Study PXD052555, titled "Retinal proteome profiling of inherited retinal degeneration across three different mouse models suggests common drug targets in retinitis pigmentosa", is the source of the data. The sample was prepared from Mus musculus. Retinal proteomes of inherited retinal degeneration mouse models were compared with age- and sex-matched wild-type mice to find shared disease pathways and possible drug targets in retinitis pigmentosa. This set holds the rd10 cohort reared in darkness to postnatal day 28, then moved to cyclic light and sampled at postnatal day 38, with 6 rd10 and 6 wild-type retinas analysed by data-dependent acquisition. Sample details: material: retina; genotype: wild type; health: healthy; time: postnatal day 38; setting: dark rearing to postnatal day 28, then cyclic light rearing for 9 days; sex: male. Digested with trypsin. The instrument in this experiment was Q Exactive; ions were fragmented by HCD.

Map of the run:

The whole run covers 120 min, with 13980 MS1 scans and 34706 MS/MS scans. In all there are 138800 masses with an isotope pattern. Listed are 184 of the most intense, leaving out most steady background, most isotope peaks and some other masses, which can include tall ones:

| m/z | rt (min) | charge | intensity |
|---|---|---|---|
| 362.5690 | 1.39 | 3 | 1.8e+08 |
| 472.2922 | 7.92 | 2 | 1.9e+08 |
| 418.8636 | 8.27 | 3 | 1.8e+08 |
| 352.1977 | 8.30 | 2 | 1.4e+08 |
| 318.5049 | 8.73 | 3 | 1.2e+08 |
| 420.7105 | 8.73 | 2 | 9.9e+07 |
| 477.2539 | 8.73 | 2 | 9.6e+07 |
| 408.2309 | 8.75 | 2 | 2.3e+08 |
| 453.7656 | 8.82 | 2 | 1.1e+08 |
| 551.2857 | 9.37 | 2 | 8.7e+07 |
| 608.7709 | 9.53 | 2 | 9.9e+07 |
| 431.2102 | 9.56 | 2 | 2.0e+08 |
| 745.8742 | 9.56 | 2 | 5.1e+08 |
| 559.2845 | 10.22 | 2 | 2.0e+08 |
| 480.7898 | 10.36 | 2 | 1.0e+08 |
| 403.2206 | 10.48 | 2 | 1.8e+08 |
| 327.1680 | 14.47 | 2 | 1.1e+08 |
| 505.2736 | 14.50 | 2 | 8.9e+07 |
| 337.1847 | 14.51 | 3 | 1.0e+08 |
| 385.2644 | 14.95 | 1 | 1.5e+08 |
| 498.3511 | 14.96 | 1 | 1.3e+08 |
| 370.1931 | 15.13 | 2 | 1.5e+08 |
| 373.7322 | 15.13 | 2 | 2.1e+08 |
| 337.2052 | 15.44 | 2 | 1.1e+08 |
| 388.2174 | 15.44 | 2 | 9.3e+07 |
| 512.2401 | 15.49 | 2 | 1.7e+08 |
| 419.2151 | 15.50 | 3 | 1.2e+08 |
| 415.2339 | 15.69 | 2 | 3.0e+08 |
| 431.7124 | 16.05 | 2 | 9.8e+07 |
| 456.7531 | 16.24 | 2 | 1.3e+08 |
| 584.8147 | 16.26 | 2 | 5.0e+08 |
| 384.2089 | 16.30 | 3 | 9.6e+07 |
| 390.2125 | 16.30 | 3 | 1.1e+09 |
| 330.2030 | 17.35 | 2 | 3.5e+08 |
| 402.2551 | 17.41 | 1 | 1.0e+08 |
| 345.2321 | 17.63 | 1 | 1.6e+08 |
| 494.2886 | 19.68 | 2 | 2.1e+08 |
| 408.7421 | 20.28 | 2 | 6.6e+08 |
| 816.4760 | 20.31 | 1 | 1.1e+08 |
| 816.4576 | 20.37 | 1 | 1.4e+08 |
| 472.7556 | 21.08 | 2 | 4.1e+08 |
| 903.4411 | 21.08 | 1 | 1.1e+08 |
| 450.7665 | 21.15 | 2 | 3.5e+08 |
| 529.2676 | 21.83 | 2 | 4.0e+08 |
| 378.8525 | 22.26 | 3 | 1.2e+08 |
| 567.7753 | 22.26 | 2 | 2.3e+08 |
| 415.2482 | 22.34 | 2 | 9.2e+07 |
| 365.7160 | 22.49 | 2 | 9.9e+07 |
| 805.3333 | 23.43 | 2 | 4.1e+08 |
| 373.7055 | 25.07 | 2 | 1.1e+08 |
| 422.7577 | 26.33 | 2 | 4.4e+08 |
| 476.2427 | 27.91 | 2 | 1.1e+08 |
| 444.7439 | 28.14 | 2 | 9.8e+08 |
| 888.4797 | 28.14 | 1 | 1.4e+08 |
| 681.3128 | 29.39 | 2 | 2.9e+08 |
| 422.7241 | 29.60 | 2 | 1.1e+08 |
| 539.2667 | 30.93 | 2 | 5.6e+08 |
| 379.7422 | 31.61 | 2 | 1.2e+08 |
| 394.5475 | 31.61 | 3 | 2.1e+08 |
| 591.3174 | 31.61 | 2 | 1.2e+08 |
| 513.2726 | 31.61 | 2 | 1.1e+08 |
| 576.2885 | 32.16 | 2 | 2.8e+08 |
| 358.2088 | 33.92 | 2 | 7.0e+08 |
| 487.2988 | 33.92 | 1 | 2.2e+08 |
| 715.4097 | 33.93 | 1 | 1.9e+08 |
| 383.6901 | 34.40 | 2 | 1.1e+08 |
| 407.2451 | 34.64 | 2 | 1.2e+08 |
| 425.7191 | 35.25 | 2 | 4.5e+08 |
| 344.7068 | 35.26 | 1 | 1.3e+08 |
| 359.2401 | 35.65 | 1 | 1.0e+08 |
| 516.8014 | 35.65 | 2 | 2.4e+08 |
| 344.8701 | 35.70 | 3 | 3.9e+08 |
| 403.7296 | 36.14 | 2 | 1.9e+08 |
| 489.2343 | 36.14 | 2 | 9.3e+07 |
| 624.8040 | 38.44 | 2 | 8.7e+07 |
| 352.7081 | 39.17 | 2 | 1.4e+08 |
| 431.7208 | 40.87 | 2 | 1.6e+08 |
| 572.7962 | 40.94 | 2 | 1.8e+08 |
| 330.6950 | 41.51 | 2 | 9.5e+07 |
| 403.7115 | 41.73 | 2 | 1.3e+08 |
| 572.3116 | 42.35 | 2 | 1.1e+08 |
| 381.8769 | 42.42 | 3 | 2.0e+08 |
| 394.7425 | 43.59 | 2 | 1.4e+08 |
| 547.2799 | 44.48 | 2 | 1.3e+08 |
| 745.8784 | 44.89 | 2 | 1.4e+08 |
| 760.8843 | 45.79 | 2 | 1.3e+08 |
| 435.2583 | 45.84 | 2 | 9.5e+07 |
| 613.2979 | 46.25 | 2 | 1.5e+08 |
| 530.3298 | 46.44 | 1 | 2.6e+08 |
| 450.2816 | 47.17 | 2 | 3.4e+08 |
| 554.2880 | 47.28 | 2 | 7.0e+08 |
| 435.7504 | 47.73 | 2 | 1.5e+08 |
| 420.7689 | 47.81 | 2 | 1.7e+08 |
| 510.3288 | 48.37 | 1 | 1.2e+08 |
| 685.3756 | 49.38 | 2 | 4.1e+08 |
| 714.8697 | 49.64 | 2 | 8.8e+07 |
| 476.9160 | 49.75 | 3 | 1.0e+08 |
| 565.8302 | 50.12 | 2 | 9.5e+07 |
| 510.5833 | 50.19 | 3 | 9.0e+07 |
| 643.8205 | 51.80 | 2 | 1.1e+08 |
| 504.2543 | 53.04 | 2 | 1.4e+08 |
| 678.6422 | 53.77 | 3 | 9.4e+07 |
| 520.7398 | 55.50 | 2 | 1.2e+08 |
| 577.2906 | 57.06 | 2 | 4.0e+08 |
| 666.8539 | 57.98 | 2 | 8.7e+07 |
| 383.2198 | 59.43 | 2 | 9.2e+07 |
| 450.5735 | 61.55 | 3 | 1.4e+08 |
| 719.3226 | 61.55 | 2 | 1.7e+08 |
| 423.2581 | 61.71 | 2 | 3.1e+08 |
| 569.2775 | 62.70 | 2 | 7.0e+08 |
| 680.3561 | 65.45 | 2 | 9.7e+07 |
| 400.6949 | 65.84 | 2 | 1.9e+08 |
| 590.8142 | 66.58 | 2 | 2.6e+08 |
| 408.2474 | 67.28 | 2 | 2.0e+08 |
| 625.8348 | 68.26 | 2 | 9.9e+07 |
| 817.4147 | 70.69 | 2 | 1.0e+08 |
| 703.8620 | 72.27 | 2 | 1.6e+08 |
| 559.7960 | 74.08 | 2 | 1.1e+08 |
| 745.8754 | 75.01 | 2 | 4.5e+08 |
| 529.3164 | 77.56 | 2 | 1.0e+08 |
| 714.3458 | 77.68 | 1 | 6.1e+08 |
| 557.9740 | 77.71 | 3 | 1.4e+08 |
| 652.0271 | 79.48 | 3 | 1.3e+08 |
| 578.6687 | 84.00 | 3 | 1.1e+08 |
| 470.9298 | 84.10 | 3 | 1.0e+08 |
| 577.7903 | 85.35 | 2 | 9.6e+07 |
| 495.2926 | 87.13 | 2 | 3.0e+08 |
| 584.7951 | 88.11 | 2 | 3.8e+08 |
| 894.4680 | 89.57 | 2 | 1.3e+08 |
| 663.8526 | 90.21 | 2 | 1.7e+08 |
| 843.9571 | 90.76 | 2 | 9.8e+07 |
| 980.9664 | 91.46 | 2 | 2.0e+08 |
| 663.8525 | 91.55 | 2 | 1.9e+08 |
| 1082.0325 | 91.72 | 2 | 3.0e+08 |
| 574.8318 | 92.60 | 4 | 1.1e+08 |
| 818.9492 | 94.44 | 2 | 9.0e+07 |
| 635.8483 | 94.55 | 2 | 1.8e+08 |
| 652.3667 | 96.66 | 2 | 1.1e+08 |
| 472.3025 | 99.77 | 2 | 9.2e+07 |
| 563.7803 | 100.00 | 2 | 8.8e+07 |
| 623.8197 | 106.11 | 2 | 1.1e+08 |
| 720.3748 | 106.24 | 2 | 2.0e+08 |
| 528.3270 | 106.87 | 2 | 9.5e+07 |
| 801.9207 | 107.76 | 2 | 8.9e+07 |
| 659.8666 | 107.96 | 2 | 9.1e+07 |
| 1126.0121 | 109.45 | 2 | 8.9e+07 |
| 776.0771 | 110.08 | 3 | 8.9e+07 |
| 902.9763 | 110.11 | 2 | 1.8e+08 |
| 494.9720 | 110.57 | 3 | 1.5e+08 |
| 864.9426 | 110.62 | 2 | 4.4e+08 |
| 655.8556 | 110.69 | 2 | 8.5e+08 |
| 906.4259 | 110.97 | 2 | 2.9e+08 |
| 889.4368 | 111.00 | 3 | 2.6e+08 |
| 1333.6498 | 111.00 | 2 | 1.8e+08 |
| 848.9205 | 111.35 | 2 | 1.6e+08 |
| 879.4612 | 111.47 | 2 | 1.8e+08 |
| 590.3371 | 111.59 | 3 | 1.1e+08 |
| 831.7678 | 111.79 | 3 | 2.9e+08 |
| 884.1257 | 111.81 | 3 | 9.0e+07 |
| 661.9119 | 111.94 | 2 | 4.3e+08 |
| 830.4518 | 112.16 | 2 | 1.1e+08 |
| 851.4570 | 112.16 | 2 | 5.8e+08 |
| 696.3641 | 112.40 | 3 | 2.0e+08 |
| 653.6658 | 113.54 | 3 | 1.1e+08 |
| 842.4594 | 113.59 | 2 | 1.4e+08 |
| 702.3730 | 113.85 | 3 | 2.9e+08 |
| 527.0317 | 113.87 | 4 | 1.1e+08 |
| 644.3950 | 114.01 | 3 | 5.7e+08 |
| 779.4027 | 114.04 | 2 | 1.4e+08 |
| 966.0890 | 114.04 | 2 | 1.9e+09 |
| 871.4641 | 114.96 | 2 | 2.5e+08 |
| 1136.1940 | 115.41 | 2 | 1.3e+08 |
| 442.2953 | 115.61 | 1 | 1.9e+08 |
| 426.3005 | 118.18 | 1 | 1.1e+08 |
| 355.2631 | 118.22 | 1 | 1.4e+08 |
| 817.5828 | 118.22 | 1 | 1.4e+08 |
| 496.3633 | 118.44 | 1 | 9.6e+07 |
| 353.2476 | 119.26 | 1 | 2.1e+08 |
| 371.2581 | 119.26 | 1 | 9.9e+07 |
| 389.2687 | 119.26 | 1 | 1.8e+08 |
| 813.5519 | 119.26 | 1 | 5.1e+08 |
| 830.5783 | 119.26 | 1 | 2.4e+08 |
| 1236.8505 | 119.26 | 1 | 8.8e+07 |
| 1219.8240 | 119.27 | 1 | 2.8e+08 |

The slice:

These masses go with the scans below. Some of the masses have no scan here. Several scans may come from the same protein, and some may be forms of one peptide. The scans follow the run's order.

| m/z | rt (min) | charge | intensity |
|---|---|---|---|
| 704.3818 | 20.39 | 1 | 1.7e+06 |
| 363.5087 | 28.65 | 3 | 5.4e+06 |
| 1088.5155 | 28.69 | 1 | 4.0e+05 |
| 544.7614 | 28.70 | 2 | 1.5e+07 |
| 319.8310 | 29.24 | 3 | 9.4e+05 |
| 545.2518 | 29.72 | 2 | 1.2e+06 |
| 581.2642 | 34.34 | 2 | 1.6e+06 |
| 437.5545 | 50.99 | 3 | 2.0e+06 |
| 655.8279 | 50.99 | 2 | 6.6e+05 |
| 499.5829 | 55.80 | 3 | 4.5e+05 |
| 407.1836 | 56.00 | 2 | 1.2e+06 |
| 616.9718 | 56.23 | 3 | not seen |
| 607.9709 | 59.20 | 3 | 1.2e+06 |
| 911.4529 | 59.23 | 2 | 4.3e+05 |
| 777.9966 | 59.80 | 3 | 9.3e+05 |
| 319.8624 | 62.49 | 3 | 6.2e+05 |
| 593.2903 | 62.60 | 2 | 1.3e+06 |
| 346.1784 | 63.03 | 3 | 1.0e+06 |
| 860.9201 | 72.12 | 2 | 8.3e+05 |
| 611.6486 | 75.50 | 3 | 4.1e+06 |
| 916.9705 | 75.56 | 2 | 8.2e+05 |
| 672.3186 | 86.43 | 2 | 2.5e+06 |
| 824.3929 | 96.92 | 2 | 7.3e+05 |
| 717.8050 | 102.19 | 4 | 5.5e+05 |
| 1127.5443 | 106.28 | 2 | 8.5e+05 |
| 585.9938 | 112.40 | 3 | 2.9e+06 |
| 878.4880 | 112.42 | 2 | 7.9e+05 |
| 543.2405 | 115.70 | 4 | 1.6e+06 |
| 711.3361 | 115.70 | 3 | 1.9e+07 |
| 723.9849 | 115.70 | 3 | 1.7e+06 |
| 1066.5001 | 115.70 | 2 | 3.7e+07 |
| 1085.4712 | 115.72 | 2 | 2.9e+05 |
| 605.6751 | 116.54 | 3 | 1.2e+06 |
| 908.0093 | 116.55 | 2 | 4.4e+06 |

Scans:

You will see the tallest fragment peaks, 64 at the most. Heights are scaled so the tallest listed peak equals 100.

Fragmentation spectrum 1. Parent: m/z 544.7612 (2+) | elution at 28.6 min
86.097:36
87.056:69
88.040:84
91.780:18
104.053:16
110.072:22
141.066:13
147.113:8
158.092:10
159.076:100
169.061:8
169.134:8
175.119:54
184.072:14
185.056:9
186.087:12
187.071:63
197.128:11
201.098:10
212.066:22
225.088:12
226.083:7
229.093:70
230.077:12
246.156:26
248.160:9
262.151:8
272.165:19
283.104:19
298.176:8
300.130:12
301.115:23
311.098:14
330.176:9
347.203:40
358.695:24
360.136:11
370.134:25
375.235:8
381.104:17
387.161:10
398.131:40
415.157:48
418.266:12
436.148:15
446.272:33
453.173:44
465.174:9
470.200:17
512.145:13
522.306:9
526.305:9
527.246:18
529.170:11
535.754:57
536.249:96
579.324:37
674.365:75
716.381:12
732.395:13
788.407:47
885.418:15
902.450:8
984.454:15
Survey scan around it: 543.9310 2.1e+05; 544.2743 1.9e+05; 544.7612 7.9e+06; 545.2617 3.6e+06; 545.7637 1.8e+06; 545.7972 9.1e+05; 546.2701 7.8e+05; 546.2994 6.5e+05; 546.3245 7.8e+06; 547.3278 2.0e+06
Identified fragments: 175.119 (y1), 246.156 (y2), 347.203 (y3), 446.272 (y4), 272.165 (y5++), 674.365 (y6), 788.407 (y7), 902.450 (y8), 187.071 (b2), 301.115 (b3), 415.157 (b4), 158.092 (y1-NH3), 330.176 (y3-NH3), 885.418 (y8-NH3), 169.061 (b2-H2O), 283.104 (b3-H2O), 398.131 (b4-NH3), 529.170 (b5-NH3), 88.040 (a1), 159.076 (a2), 387.161 (a4), 535.754 (precursor-H2O++), 536.249 (precursor-NH3++), 169.134 (int. PV-CO), 186.087 (int. AN), 197.128 (int. PV), 201.098 (int. NN-CO), 229.093 (int. NN), 298.176 (int. PVT), 300.130 (int. ANN), 360.136 (int. NNM), 87.056 (N immonium), 104.053 (M immonium)
Best candidate: DANNMPVTAR - 0.99

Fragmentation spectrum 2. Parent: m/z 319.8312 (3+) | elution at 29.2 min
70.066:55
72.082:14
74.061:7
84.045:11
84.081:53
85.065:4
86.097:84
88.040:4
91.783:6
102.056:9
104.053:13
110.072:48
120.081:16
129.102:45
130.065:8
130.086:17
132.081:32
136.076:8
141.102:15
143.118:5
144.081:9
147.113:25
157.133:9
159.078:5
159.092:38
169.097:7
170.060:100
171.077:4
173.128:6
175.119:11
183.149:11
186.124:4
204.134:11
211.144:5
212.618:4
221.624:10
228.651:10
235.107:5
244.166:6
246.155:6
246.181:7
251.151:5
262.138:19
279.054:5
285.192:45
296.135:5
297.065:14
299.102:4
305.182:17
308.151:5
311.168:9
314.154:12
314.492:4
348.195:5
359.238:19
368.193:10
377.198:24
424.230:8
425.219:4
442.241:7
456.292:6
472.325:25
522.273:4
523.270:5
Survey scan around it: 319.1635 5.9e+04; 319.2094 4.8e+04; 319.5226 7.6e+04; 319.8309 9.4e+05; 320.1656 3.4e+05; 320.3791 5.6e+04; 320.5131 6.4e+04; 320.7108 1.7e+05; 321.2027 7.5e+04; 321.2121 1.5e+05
Identified fragments: 147.113 (y1), 74.061 (y1++), 204.134 (y2), 305.182 (y3), 442.241 (y4), 221.624 (y4++), 129.102 (y1-H2O), 130.086 (y1-NH3), 186.124 (y2-H2O), 424.230 (y4-H2O), 425.219 (y4-NH3), 212.618 (y4-H2O++), 377.198 (y7-H2O++), 314.154 (precursor-NH3+++), 296.135 (int. HTG), 84.045 (E-H2O immonium), 84.081 (K-NH3 immonium), 86.097 (L/I immonium), 102.056 (E immonium), 110.072 (H immonium), 159.092 (W immonium)
Best candidate: WESLHTGK - 0.95

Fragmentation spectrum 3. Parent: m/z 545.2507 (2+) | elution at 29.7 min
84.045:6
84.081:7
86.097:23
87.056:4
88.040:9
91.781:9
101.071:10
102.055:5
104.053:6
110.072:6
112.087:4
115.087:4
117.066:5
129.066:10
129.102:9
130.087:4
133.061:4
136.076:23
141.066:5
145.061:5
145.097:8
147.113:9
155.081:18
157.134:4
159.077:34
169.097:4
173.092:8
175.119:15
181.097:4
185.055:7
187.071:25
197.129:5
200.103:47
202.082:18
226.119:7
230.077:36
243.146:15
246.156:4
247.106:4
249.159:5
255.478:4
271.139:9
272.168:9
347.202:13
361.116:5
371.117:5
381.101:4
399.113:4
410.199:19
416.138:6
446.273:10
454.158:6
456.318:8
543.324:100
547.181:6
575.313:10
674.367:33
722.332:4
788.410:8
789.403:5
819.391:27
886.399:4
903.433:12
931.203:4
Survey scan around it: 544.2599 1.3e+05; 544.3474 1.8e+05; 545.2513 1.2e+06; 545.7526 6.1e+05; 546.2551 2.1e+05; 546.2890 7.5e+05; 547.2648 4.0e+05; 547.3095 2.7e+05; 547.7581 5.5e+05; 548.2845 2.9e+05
Compared with scan 1, this peptide measures about 0.98 Da heavier. The peaks in common include that scan's b2, y1, y2, y3, y4, y5++, y6 and y7. Moved by the same mass: scan 1's b4 to 416.138, y8 to 903.433.
Identified fragments: 175.119 (y1), 246.156 (y2), 347.202 (y3), 446.273 (y4), 543.324 (y5), 272.168 (y5++), 674.367 (y6), 788.410 (y7), 903.433 (y8), 187.071 (b2), 416.138 (b4), 547.181 (b5), 886.399 (y8-NH3), 399.113 (b4-NH3), 88.040 (a1), 159.077 (a2), 361.116 (int. N[Deamidated]NM), 87.056 (N immonium), 104.053 (M immonium), 112.087 (R-NH3 immonium)
Best candidate: DAN[Deamidated]NMPVTAR - 0.60; alternatively DANN[Deamidated]MPVTAR - 0.30
The fragments leave the site open.

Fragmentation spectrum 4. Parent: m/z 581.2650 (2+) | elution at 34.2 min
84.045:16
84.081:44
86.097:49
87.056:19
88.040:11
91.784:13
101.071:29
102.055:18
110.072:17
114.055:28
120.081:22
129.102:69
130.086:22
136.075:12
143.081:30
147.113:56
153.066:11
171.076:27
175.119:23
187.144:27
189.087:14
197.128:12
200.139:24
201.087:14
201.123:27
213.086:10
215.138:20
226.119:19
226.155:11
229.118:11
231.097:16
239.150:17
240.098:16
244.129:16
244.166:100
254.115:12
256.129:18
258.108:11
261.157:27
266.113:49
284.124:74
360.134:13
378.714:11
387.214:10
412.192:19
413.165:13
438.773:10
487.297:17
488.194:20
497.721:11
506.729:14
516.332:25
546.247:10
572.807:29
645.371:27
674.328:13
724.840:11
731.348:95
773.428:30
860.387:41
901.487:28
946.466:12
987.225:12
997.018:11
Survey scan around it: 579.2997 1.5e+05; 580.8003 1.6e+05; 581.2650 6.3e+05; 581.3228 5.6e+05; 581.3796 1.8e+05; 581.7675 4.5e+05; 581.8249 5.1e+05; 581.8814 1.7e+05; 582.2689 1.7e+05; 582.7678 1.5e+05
Identified fragments: 147.113 (y1), 244.166 (y2), 674.328 (y6), 731.348 (y7), 860.387 (y8), 114.055 (b1), 201.087 (b2), 488.194 (b5), 129.102 (y1-H2O), 130.086 (y1-NH3), 226.155 (y2-H2O), 284.124 (b3-H2O), 413.165 (b4-H2O), 240.098 (int. EGA-H2O), 258.108 (int. EGA), 360.134 (int. NNM), 84.045 (E-H2O immonium), 84.081 (K-NH3 immonium), 87.056 (N immonium), 102.055 (E immonium)
Best candidate: [Acetyl]-ASTEGANNMPK - 0.99

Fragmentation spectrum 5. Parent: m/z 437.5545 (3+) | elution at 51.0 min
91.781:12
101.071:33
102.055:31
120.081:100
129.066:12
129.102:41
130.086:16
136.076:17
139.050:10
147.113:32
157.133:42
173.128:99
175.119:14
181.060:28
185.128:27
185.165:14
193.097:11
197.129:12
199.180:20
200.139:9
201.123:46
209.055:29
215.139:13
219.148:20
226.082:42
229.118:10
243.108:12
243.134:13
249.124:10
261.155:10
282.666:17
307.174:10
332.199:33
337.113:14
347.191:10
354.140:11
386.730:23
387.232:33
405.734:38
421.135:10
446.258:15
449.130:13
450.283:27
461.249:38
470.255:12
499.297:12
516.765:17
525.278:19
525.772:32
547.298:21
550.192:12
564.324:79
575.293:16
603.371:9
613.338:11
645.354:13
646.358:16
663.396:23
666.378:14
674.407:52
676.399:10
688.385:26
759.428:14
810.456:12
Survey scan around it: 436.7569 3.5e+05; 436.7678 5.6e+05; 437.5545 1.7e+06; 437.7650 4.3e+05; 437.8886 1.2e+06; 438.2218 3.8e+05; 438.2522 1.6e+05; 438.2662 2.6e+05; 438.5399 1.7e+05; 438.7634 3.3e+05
Identified fragments: 147.113 (y1), 450.283 (y3), 564.324 (y4), 282.666 (y4++), 663.396 (y5), 332.199 (y5++), 810.456 (y6), 405.734 (y6++), 470.255 (y7++), 129.102 (y1-H2O), 130.086 (y1-NH3), 547.298 (y4-NH3), 461.249 (y7-H2O++), 525.278 (y8-H2O++), 525.772 (y8-NH3++), 226.082 (b2-H2O), 354.140 (b3-H2O), 102.055 (a1), 101.071 (Q immonium), 120.081 (F immonium)
Best candidate: ENQEFVNFRK - 0.99

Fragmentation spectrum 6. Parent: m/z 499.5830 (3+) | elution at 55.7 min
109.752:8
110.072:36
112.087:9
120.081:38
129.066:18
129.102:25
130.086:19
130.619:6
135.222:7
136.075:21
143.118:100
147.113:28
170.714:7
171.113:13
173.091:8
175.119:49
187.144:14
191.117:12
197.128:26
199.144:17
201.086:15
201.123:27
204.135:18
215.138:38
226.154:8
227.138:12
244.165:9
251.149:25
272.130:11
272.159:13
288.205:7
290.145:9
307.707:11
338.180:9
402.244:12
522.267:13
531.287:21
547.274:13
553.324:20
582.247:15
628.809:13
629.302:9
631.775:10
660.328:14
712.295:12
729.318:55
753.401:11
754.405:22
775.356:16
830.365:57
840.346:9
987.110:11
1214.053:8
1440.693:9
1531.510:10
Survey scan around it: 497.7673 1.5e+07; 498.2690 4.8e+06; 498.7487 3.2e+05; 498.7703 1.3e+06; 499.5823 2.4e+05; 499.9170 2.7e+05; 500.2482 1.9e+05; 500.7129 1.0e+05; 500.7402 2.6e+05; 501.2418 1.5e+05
Identified fragments: 175.119 (y1), 288.205 (y2), 402.244 (y3), 531.287 (y4), 660.328 (y5), 775.356 (y6), 251.149 (b2), 338.180 (b3), 522.267 (b5), 110.072 (H immonium), 112.087 (R-NH3 immonium)
Best candidate: LHSPSLSDEENLR - 0.99

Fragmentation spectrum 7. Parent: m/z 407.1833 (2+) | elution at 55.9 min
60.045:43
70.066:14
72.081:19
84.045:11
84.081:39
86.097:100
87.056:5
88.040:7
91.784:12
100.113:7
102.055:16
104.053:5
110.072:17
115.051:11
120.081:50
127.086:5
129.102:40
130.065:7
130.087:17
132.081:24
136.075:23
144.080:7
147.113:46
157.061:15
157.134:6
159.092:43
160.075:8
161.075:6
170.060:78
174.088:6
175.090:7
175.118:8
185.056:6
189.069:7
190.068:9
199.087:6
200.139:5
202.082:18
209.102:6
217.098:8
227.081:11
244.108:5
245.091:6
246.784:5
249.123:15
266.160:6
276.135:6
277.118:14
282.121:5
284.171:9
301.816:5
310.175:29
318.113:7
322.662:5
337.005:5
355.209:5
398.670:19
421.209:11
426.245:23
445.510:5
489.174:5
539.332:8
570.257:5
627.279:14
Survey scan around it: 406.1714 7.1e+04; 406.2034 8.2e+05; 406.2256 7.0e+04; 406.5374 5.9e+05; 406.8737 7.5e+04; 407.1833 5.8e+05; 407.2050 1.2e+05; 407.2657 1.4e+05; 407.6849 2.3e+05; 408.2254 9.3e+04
Identified fragments: none made
Best candidate: no peptide assigned

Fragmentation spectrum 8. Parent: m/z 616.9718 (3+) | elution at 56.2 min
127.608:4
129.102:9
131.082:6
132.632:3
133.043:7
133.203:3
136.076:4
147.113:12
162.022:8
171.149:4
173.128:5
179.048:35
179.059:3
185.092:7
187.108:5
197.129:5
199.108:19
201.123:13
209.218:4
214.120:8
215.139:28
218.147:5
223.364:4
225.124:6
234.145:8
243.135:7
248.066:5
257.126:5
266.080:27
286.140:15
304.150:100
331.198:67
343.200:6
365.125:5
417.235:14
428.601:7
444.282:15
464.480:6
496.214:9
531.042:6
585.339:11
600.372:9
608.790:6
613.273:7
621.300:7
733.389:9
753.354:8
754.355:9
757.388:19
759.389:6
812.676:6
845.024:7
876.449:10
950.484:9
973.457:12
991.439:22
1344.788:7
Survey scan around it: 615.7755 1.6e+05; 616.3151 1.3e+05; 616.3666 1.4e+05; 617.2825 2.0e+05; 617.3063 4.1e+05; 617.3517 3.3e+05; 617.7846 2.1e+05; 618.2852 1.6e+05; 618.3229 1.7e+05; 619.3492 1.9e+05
Identified fragments: 147.113 (y1), 234.145 (y2), 331.198 (y3), 444.282 (y4), 600.372 (y6), 876.449 (y8), 585.339 (b5), 757.388 (b7), 973.457 (b9), 129.102 (y1-H2O), 286.140 (int. LDG)
Best candidate: RVTLDGDSEEM[Oxidation]GVIPSK - 0.99

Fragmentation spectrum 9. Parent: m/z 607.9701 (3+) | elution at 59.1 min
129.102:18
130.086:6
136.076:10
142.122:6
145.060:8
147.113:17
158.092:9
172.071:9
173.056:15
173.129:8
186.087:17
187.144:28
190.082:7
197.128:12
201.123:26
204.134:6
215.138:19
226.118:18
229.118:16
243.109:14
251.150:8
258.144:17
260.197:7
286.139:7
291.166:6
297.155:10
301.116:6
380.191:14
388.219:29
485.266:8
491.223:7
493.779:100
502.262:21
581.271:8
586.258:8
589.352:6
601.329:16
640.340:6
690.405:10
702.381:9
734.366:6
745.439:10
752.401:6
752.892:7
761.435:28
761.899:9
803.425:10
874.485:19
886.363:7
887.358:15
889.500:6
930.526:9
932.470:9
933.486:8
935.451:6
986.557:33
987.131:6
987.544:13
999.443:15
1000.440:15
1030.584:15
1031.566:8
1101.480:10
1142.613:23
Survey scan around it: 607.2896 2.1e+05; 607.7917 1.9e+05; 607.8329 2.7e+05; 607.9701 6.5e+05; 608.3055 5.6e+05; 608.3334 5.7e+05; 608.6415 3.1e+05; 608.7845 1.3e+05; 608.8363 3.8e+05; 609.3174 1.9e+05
Identified fragments: 147.113 (y1), 204.134 (y2), 291.166 (y3), 388.219 (y4), 502.262 (y5), 601.329 (y6), 702.381 (y7), 803.425 (y8), 932.470 (y9), 1142.613 (y11), 640.340 (y12++), 173.056 (b2), 301.116 (b3), 129.102 (y1-H2O), 130.086 (y1-NH3), 752.401 (y14-H2O++), 752.892 (y14-NH3++), 145.060 (a2), 380.191 (int. ELH)
Best candidate: DGQELHPLETTVNPSGK - 0.99

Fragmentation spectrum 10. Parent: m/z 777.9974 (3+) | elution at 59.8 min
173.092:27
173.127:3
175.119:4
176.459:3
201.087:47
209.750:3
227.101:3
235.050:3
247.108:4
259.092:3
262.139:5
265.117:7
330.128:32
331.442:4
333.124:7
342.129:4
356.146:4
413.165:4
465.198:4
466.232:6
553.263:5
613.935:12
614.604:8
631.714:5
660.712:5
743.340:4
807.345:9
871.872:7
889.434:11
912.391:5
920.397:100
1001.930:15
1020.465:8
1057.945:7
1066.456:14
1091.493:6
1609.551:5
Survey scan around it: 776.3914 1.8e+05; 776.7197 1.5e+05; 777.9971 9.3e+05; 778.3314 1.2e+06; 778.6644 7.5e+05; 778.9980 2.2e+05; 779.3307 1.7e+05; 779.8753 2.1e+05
Identified fragments: 262.139 (y2), 466.232 (y4), 553.263 (y5), 807.345 (y14++), 871.872 (y15++), 920.397 (y16++), 1001.930 (y17++), 1066.456 (y18++), 201.087 (b2), 330.128 (b3), 1057.945 (y18-NH3++), 173.092 (a2), 227.101 (int. PE), 259.092 (int. EE), 356.146 (int. PEE)
Best candidate: AEEYPEEAEEREESTSGFDK - 0.90

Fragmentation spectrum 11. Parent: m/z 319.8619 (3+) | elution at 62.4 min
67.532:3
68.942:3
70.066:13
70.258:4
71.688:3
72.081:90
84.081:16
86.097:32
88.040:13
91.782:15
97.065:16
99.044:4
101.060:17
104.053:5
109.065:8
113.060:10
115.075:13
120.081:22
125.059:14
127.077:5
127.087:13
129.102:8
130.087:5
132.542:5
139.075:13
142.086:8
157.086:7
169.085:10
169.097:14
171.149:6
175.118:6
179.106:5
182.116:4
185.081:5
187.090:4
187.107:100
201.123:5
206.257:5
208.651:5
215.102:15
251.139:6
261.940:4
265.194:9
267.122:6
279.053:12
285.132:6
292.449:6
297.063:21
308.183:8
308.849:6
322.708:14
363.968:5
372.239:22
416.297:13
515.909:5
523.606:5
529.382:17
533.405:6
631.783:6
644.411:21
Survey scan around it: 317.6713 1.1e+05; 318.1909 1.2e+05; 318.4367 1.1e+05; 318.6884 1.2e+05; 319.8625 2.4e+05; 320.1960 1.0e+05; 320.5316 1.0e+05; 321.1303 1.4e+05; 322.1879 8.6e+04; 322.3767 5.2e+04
Identified fragments: 416.297 (y3), 208.651 (y3++), 529.382 (y4), 265.194 (y4++), 644.411 (y5), 322.708 (y5++), 372.239 (y6++), 215.102 (b2), 129.102 (y1-H2O), 130.087 (y1-NH3), 88.040 (a1), 187.107 (a2), 72.081 (V immonium), 84.081 (K-NH3 immonium), 86.097 (L/I immonium)
Best candidate: DVVDLIRK - 0.95

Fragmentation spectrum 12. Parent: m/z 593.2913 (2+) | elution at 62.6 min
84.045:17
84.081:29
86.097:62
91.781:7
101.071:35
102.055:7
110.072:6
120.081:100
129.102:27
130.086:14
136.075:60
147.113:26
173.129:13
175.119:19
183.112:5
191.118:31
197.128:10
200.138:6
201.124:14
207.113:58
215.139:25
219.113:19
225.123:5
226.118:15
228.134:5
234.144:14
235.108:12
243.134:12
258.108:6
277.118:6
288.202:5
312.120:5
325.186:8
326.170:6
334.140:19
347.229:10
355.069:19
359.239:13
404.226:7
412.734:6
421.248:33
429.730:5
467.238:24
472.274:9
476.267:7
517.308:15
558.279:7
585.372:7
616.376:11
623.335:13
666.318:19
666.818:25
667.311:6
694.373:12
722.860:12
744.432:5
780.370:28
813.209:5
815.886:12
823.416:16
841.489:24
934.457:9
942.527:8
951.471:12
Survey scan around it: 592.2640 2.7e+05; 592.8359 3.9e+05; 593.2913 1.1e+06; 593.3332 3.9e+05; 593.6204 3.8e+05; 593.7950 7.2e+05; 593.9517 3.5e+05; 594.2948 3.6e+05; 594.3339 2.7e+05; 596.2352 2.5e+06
Identified fragments: 147.113 (y1), 234.144 (y2), 347.229 (y3), 476.267 (y4), 623.335 (y5), 694.373 (y6), 823.416 (y7), 951.471 (y8), 235.108 (b2), 129.102 (y1-H2O), 130.086 (y1-NH3), 934.457 (y8-NH3), 467.238 (y8-H2O++), 207.113 (a2), 173.129 (int. IS-CO), 183.112 (int. IS-H2O), 191.118 (int. AF-CO), 201.124 (int. IS), 215.139 (int. EI-CO), 219.113 (int. AF), 225.123 (int. EI-H2O), 243.134 (int. EI), 258.108 (int. QE), 277.118 (int. FE), 84.045 (E-H2O immonium), 84.081 (K-NH3 immonium), 86.097 (L/I immonium), 101.071 (Q immonium), 102.055 (E immonium), 120.081 (F immonium), 136.075 (Y immonium)
Best candidate: AYQEAFEISK - 0.99

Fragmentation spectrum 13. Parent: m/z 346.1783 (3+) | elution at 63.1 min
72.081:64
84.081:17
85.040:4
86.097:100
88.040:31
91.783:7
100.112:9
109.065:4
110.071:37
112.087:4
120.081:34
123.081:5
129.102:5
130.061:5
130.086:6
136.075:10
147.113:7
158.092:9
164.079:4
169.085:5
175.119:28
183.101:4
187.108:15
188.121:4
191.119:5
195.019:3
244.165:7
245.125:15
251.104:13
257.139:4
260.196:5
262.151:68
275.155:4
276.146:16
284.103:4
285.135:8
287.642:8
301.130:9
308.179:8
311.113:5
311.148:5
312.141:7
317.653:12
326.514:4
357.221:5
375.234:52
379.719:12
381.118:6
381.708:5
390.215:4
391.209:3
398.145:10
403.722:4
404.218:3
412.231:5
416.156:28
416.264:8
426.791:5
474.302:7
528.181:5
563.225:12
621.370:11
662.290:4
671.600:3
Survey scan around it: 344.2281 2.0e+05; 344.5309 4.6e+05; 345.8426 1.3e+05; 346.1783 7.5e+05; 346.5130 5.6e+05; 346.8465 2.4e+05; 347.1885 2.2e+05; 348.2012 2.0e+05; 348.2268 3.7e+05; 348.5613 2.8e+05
Identified fragments: 175.119 (y1), 262.151 (y2), 375.234 (y3), 188.121 (y3++), 474.302 (y4), 621.370 (y5), 379.719 (y6++), 416.156 (b3), 563.225 (b4), 662.290 (b5), 158.092 (y1-NH3), 245.125 (y2-NH3), 357.221 (y3-H2O), 398.145 (b3-H2O), 88.040 (a1), 251.104 (a2), 257.139 (int. HF-CO), 285.135 (int. HF), 301.130 (int. YH), 72.081 (V immonium), 86.097 (L/I immonium), 110.071 (H immonium), 112.087 (R-NH3 immonium), 120.081 (F immonium), 136.075 (Y immonium)
Best candidate: DYHFVISR - 0.99

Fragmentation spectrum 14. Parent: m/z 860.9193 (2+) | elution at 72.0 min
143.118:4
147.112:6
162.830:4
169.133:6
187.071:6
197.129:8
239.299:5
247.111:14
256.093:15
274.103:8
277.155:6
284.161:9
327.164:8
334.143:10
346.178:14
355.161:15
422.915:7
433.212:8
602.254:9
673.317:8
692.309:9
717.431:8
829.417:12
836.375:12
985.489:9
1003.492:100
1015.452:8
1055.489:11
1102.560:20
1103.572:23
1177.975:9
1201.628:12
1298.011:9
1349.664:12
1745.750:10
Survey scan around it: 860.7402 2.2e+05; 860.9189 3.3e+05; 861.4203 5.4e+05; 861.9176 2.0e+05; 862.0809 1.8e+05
Identified fragments: 147.112 (y1), 692.309 (y6), 1003.492 (y9), 1102.560 (y10), 1201.628 (y11), 187.071 (b2), 274.103 (b3), 985.489 (y9-H2O), 256.093 (b3-H2O), 355.161 (b4-H2O), 169.133 (int. VP-CO), 197.129 (int. VP), 247.111 (int. VM[Oxidation]), 334.143 (int. SVM[Oxidation]), 346.178 (int. VM[Oxidation]V), 433.212 (int. SVM[Oxidation]V), 1103.572 (y10 iso1)
Best candidate: GESVM[Oxidation]VVPTLSEEEAK - 0.90

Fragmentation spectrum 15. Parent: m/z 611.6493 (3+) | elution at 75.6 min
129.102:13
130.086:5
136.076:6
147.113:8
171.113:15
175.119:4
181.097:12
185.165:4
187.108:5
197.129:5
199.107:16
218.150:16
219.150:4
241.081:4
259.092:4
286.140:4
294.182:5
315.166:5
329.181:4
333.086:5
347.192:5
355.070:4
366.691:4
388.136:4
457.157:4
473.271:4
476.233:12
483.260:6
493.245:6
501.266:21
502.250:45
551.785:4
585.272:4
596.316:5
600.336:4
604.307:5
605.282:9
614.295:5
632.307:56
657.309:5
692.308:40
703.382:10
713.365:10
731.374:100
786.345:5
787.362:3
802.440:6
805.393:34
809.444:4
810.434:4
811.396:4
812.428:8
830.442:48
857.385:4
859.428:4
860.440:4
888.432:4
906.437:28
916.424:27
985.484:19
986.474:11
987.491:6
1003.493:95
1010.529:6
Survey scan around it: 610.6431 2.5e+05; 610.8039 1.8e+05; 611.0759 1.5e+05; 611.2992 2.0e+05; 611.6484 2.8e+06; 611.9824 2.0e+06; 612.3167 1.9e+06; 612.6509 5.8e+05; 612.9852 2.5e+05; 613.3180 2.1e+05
Against scan 14, the neutral mass is about 112.10 Da heavier. Recurring here: scan 14's y1, y6 and y9.
Identified fragments: 147.113 (y1), 218.150 (y2), 347.192 (y3), 476.233 (y4), 605.282 (y5), 692.308 (y6), 805.393 (y7), 906.437 (y8), 1003.493 (y9), 502.250 (y9++), 551.785 (y10++), 315.166 (b3), 501.266 (b5), 632.307 (b6), 731.374 (b7), 830.442 (b8), 129.102 (y1-H2O), 130.086 (y1-NH3), 329.181 (y3-H2O), 888.432 (y8-H2O), 985.484 (y9-H2O), 986.474 (y9-NH3), 493.245 (y9-H2O++), 483.260 (b5-H2O), 614.295 (b6-H2O), 713.365 (b7-H2O), 812.428 (b8-H2O), 1010.529 (b10-H2O), 473.271 (a5), 604.307 (a6), 703.382 (a7), 171.113 (int. PT-CO), 181.097 (int. PT-H2O), 187.108 (int. SV), 197.129 (int. VP), 199.107 (int. PT), 241.081 (int. EE-H2O), 259.092 (int. EE), 388.136 (int. EEE), 657.309 (int. PTLSEE)
Best candidate: KGESVMVVPTLSEEEAK - 0.99

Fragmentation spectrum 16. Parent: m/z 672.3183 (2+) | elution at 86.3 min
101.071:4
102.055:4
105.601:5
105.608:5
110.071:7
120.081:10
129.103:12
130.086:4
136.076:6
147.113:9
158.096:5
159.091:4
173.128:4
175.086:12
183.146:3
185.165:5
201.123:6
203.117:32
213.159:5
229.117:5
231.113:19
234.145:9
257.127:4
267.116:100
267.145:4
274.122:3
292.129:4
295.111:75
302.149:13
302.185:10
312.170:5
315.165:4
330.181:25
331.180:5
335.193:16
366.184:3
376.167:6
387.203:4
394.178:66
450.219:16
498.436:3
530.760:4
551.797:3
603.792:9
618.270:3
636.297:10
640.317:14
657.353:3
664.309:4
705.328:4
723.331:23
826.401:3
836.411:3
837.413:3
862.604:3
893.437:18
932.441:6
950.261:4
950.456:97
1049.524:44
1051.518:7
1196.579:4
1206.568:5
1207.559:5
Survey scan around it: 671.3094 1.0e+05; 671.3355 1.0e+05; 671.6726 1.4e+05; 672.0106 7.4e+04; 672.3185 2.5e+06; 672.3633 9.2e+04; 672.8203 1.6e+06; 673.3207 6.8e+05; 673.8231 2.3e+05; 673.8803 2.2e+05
Identified fragments: 147.113 (y1), 234.145 (y2), 335.193 (y3), 450.219 (y4), 636.297 (y5), 723.331 (y6), 836.411 (y7), 893.437 (y8), 950.456 (y9), 1049.524 (y10), 1196.579 (y11), 295.111 (b2), 394.178 (b3), 129.103 (y1-H2O), 130.086 (y1-NH3), 932.441 (y9-H2O), 231.113 (b2-CH4SO), 330.181 (b3-CH4SO), 376.167 (b3-H2O), 387.203 (b4-CH4SO), 267.116 (a2), 366.184 (a3), 640.317 (precursor-CH4SO++), 173.128 (int. LS-CO), 201.123 (int. LS), 315.165 (int. GGLS), 120.081 (F immonium), 159.091 (W immonium)
Best candidate: M[Oxidation]FVGGLSWDTSK - 0.99

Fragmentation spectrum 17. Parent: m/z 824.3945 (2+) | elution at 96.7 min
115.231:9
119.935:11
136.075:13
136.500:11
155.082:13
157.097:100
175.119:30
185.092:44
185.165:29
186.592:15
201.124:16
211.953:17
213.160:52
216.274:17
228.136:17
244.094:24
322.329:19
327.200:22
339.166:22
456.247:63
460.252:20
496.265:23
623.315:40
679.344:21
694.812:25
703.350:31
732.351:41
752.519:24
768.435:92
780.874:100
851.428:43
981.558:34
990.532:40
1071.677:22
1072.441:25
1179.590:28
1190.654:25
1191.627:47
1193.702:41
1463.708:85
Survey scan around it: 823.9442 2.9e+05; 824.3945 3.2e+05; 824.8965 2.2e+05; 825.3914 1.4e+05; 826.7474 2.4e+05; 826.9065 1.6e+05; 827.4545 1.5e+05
Identified fragments: 175.119 (y1), 460.252 (y4), 623.315 (y5), 851.428 (y7), 1463.708 (y13), 732.351 (y13++), 780.874 (y14++), 185.092 (b2), 339.166 (b4), 157.097 (a2), 327.200 (int. NVL), 136.075 (Y immonium)
Best candidate: SPPGMNNVLDYGLDR - 0.99

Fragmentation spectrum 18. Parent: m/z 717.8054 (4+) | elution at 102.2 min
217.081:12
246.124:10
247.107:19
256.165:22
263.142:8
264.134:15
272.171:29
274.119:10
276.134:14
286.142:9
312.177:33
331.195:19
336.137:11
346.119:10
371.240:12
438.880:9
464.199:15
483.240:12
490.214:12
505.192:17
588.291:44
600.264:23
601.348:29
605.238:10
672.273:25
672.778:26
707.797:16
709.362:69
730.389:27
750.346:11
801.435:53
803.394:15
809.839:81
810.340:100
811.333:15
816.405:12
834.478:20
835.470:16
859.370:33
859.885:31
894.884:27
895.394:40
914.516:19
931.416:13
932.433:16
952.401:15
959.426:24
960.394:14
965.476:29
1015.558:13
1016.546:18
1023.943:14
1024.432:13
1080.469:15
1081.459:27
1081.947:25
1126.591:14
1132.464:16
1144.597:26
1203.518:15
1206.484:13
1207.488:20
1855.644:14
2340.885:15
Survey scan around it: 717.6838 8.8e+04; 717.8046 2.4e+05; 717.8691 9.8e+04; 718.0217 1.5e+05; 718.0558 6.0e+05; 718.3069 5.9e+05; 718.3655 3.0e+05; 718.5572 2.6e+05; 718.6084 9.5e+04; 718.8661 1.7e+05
Identified fragments: 312.177 (y2), 588.291 (y4), 816.405 (y6), 931.416 (y7), 1206.484 (y9), 672.273 (y10++), 707.797 (y11++), 809.839 (y13++), 859.370 (y14++), 894.884 (y15++), 959.426 (y16++), 1023.943 (y17++), 1081.459 (y18++), 336.137 (b3), 464.199 (b4), 960.394 (b18-H2O++), 1132.464 (b21-NH3++), 276.134 (int. GFA), 672.778 (y10++ iso1), 810.340 (y13++ iso1), 895.394 (y15++ iso1)
Best candidate: MGFQAATDEEAVGFAHC[Carbamidomethyl]DDLDFEHR - 0.99
Another precursor seems to contribute: QYETLAEMVVPR/2 at m/z 718.37, with 272.171 (y2), 371.240 (y3), 601.348 (y5), 730.389 (y6), 801.435 (y7), 914.516 (y8), 1015.558 (y9), 1144.597 (y10)

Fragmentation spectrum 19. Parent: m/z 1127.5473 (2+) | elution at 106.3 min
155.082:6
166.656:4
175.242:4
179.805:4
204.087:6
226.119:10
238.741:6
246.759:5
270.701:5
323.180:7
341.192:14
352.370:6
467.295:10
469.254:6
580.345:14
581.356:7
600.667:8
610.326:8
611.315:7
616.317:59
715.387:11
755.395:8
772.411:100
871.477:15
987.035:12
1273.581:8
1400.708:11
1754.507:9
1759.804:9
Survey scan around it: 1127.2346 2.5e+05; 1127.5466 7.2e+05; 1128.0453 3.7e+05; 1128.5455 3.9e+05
Identified fragments: 341.192 (y3), 469.254 (y4), 616.317 (y5), 715.387 (y6), 772.411 (y7), 871.477 (y8), 323.180 (y3-H2O), 755.395 (y7-NH3)
Best candidate: MAIGIDLGTTYSC[Carbamidomethyl]VGVFQHGK - 0.90

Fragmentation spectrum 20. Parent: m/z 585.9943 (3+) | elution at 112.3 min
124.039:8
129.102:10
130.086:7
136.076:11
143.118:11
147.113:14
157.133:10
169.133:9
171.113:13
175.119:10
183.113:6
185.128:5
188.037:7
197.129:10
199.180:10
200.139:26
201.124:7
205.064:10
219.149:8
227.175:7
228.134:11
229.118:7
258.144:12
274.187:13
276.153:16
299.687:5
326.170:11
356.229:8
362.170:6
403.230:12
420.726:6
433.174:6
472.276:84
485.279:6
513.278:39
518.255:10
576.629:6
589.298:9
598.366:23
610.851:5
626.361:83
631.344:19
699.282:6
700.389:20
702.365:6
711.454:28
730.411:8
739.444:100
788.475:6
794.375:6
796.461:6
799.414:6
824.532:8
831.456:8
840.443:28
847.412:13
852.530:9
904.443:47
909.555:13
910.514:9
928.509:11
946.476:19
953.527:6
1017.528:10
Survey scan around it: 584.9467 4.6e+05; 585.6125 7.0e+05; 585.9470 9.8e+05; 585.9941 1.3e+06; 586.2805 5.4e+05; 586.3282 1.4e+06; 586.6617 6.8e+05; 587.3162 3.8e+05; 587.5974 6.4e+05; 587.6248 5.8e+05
Identified fragments: 147.113 (y1), 276.153 (y2), 472.276 (y4), 700.389 (y6), 904.443 (y8), 1017.528 (y9), 513.278 (b5), 626.361 (b6), 739.444 (b7), 852.530 (b8), 909.555 (b9), 129.102 (y1-H2O), 130.086 (y1-NH3), 258.144 (y2-H2O), 840.443 (y8-CH4SO), 953.527 (y9-CH4SO), 598.366 (a6), 711.454 (a7), 824.532 (a8), 143.118 (int. LG-CO), 157.133 (int. LA-CO), 169.133 (int. PV-CO), 171.113 (int. LG), 185.128 (int. LA), 197.129 (int. PV), 199.180 (int. IL-CO), 201.124 (int. DL-CO), 205.064 (int. GM[Oxidation]), 227.175 (int. IL), 229.118 (int. DL), 326.170 (int. LDP), 433.174 (int. GM[Oxidation]LD)
Best candidate: GRDLAILLGM[Oxidation]LDPVEK - 0.99

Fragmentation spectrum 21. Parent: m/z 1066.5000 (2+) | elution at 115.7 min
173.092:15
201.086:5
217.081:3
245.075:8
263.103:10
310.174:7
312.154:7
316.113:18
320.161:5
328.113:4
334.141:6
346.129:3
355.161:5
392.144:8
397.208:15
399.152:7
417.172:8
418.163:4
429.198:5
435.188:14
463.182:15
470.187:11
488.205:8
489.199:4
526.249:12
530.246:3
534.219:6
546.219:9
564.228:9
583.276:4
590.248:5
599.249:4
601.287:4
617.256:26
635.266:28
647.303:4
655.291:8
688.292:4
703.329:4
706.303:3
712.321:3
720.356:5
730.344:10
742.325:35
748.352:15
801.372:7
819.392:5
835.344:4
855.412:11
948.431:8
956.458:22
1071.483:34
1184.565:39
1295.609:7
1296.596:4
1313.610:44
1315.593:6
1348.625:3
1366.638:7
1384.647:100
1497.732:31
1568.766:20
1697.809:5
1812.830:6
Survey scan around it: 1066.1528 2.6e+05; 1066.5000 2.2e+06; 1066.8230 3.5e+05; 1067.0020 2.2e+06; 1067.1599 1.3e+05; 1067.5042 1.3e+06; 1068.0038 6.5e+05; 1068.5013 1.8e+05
Identified fragments: 310.174 (y2), 397.208 (y3), 526.249 (y4), 655.291 (y5), 742.325 (y6), 855.412 (y7), 956.458 (y8), 1071.483 (y9), 1184.565 (y10), 1313.610 (y11), 1384.647 (y12), 1497.732 (y13), 1568.766 (y14), 1697.809 (y15), 1812.830 (y16), 173.092 (b2), 320.161 (b3), 435.188 (b4), 564.228 (b5), 635.266 (b6), 748.352 (b7), 819.392 (b8), 948.431 (b9), 1295.609 (y11-H2O), 1366.638 (y12-H2O), 417.172 (b4-H2O), 546.219 (b5-H2O), 617.256 (b6-H2O), 730.344 (b7-H2O), 801.372 (b8-H2O), 720.356 (a7), 201.086 (int. EA), 217.081 (int. DT), 245.075 (int. DE), 263.103 (int. FD), 316.113 (int. DEA), 334.141 (int. AFD), 392.144 (int. FDE), 429.198 (int. DEAI), 463.182 (int. AFDE)
Best candidate: TAFDEAIAELDTLSEESYK - 0.99

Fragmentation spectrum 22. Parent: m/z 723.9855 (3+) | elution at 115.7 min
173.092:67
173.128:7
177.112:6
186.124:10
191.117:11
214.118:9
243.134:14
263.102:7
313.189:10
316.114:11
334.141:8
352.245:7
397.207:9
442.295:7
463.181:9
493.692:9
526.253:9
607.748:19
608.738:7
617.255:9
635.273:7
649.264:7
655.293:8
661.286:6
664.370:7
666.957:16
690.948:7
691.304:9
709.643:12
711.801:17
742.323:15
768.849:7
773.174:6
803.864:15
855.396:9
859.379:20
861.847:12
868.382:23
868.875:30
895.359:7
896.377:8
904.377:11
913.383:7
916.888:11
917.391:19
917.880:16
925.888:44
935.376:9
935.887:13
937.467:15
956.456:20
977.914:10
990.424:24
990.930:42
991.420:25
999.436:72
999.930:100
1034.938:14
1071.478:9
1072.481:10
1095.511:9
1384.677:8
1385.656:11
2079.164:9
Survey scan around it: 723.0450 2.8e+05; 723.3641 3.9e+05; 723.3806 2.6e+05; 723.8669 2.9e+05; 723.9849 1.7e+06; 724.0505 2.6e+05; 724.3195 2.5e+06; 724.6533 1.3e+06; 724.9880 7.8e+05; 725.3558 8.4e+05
Against scan 21, the neutral mass is about 37.95 Da heavier. The peaks in common include that scan's b6, y3, y4, y5, y6, y7, y8 and y9.
Identified fragments: 397.207 (y3), 526.253 (y4), 655.293 (y5), 742.323 (y6), 855.396 (y7), 956.456 (y8), 1071.478 (y9), 711.801 (y12++), 803.864 (y14++), 868.382 (y15++), 925.888 (y16++), 999.436 (y17++), 1034.938 (y18++), 173.092 (b2), 635.273 (b6), 859.379 (y15-H2O++), 916.888 (y16-H2O++), 917.391 (y16-NH3++), 990.424 (y17-H2O++), 990.930 (y17-NH3++), 617.255 (b6-H2O), 263.102 (int. FD), 316.114 (int. DEA), 334.141 (int. AFD), 463.181 (int. AFDE), 999.930 (y17++ iso1), 1072.481 (y9 iso1)
Best candidate: TAFDEAIAELDTLSEESYK plus a calcium ion in place of two protons (+37.947 Da), site not determined - 0.90

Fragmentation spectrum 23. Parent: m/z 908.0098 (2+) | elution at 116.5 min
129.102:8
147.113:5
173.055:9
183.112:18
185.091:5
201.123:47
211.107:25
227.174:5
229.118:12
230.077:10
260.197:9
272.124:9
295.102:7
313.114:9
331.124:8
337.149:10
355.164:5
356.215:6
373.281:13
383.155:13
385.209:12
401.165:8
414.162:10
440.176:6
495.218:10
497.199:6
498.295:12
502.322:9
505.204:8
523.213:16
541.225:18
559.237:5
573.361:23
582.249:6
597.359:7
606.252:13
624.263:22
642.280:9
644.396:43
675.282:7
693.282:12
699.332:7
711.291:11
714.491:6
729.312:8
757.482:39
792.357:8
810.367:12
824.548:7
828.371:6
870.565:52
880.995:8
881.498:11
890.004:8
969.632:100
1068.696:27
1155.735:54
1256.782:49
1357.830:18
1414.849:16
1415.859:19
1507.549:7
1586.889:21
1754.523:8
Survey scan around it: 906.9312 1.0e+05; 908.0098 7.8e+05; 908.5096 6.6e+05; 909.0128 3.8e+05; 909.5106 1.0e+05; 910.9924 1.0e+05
Identified fragments: 147.113 (y1), 260.197 (y2), 373.281 (y3), 502.322 (y4), 573.361 (y5), 644.396 (y6), 757.482 (y7), 870.565 (y8), 969.632 (y9), 1068.696 (y10), 1155.735 (y11), 1256.782 (y12), 1357.830 (y13), 1414.849 (y14), 1586.889 (y16), 229.118 (b2), 401.165 (b4), 559.237 (b6), 129.102 (y1-H2O), 211.107 (b2-H2O), 383.155 (b4-H2O), 440.176 (b5-H2O), 541.225 (b6-H2O), 828.371 (b9-H2O), 201.123 (a2), 173.055 (int. GD), 227.174 (int. II), 230.077 (int. GDG), 272.124 (int. VGD), 331.124 (int. GDGT), 356.215 (int. ELL), 385.209 (int. IAAE), 1415.859 (y14 iso1)
Best candidate: EVGDGTTSVVIIAAELLK - 0.99

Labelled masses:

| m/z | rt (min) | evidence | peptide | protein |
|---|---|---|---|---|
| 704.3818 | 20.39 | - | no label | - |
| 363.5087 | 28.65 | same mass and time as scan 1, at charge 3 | DANNMPVTAR | a variant or close relative of Prdx6 |
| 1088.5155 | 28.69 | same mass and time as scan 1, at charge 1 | DANNMPVTAR | a variant or close relative of Prdx6 |
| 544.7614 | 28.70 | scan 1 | DANNMPVTAR | a variant or close relative of Prdx6 |
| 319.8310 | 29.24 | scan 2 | WESLHTGK | Thrap3 |
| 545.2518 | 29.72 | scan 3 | DAN[Deamidated]NMPVTAR (site uncertain) | a variant or close relative of Prdx6 |
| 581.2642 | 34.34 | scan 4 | [Acetyl]-ASTEGANNMPK | Slc1a2 |
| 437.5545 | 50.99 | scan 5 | ENQEFVNFRK | Nipsnap2 |
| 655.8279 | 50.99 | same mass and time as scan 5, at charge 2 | ENQEFVNFRK | Nipsnap2 |
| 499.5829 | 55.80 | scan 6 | LHSPSLSDEENLR | Pts |
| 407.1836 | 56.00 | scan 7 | no label | - |
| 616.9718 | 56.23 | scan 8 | RVTLDGDSEEM[Oxidation]GVIPSK | Dlg2 |
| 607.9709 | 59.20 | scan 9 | DGQELHPLETTVNPSGK | Sirpa |
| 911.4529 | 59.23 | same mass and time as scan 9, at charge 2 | DGQELHPLETTVNPSGK | Sirpa |
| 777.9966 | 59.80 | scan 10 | AEEYPEEAEEREESTSGFDK | Thrap3 |
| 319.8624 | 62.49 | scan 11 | DVVDLIRK | Hk2 |
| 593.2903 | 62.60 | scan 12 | AYQEAFEISK | Ywhaz (or a close relative) |
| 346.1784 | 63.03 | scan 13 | DYHFVISR | Dlg2 |
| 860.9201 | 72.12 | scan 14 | GESVM[Oxidation]VVPTLSEEEAK | Prdx6 |
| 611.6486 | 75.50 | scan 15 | KGESVMVVPTLSEEEAK | Prdx6 |
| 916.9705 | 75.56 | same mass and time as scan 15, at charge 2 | KGESVMVVPTLSEEEAK | Prdx6 |
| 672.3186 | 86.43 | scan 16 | M[Oxidation]FVGGLSWDTSK | Hnrnpab |
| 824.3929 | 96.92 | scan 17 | SPPGMNNVLDYGLDR | Rgs9 |
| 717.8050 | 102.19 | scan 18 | MGFQAATDEEAVGFAHC[Carbamidomethyl]DDLDFEHR | Slc32a1 |
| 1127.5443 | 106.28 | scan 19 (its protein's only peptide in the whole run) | MAIGIDLGTTYSC[Carbamidomethyl]VGVFQHGK | Hspa1l (rests on one peptide) |
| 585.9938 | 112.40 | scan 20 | GRDLAILLGM[Oxidation]LDPVEK | Prdx6 |
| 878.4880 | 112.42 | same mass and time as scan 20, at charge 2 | GRDLAILLGM[Oxidation]LDPVEK | Prdx6 |
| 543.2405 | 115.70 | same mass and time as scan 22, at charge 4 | TAFDEAIAELDTLSEESYK plus a calcium ion in place of two protons (+37.947 Da), site not determined | Ywhaz |
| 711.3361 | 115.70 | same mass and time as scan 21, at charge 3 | TAFDEAIAELDTLSEESYK | Ywhaz |
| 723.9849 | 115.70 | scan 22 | TAFDEAIAELDTLSEESYK and a calcium ion in place of two protons (+37.947 Da), position not fixed by the fragments | Ywhaz |
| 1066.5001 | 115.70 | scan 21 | TAFDEAIAELDTLSEESYK | Ywhaz |
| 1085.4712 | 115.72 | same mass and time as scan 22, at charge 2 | TAFDEAIAELDTLSEESYK + a calcium ion in place of two protons (+37.947 Da) (site open) | Ywhaz |
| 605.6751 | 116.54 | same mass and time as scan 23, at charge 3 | EVGDGTTSVVIIAAELLK | Tcp1 |
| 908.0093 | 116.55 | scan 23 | EVGDGTTSVVIIAAELLK | Tcp1 |

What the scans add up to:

- Scans 1, 3, 14, 15 and 20: 4 peptides of Peroxiredoxin-6 (Prdx6, O08709) or of its close relatives.
- Scans 2 and 10: 2 peptides of Thyroid hormone receptor-associated protein 3 (Thrap3, Q569Z6). These scans cover residues 469-476 and 789-808 of its 951 residues.
- Scans 8 and 13: 2 peptides of Disks large homolog 2 (Dlg2, Q91XM9). These scans cover residues 583-599 and 707-714 of its 852 residues.
- Scans 12, 21 and 22: 2 peptides of 14-3-3 protein zeta/delta (Ywhaz, P63101). These scans cover residues 148-157 and 194-212 of its 245 residues. 1 of the peptides could also come from a close relative.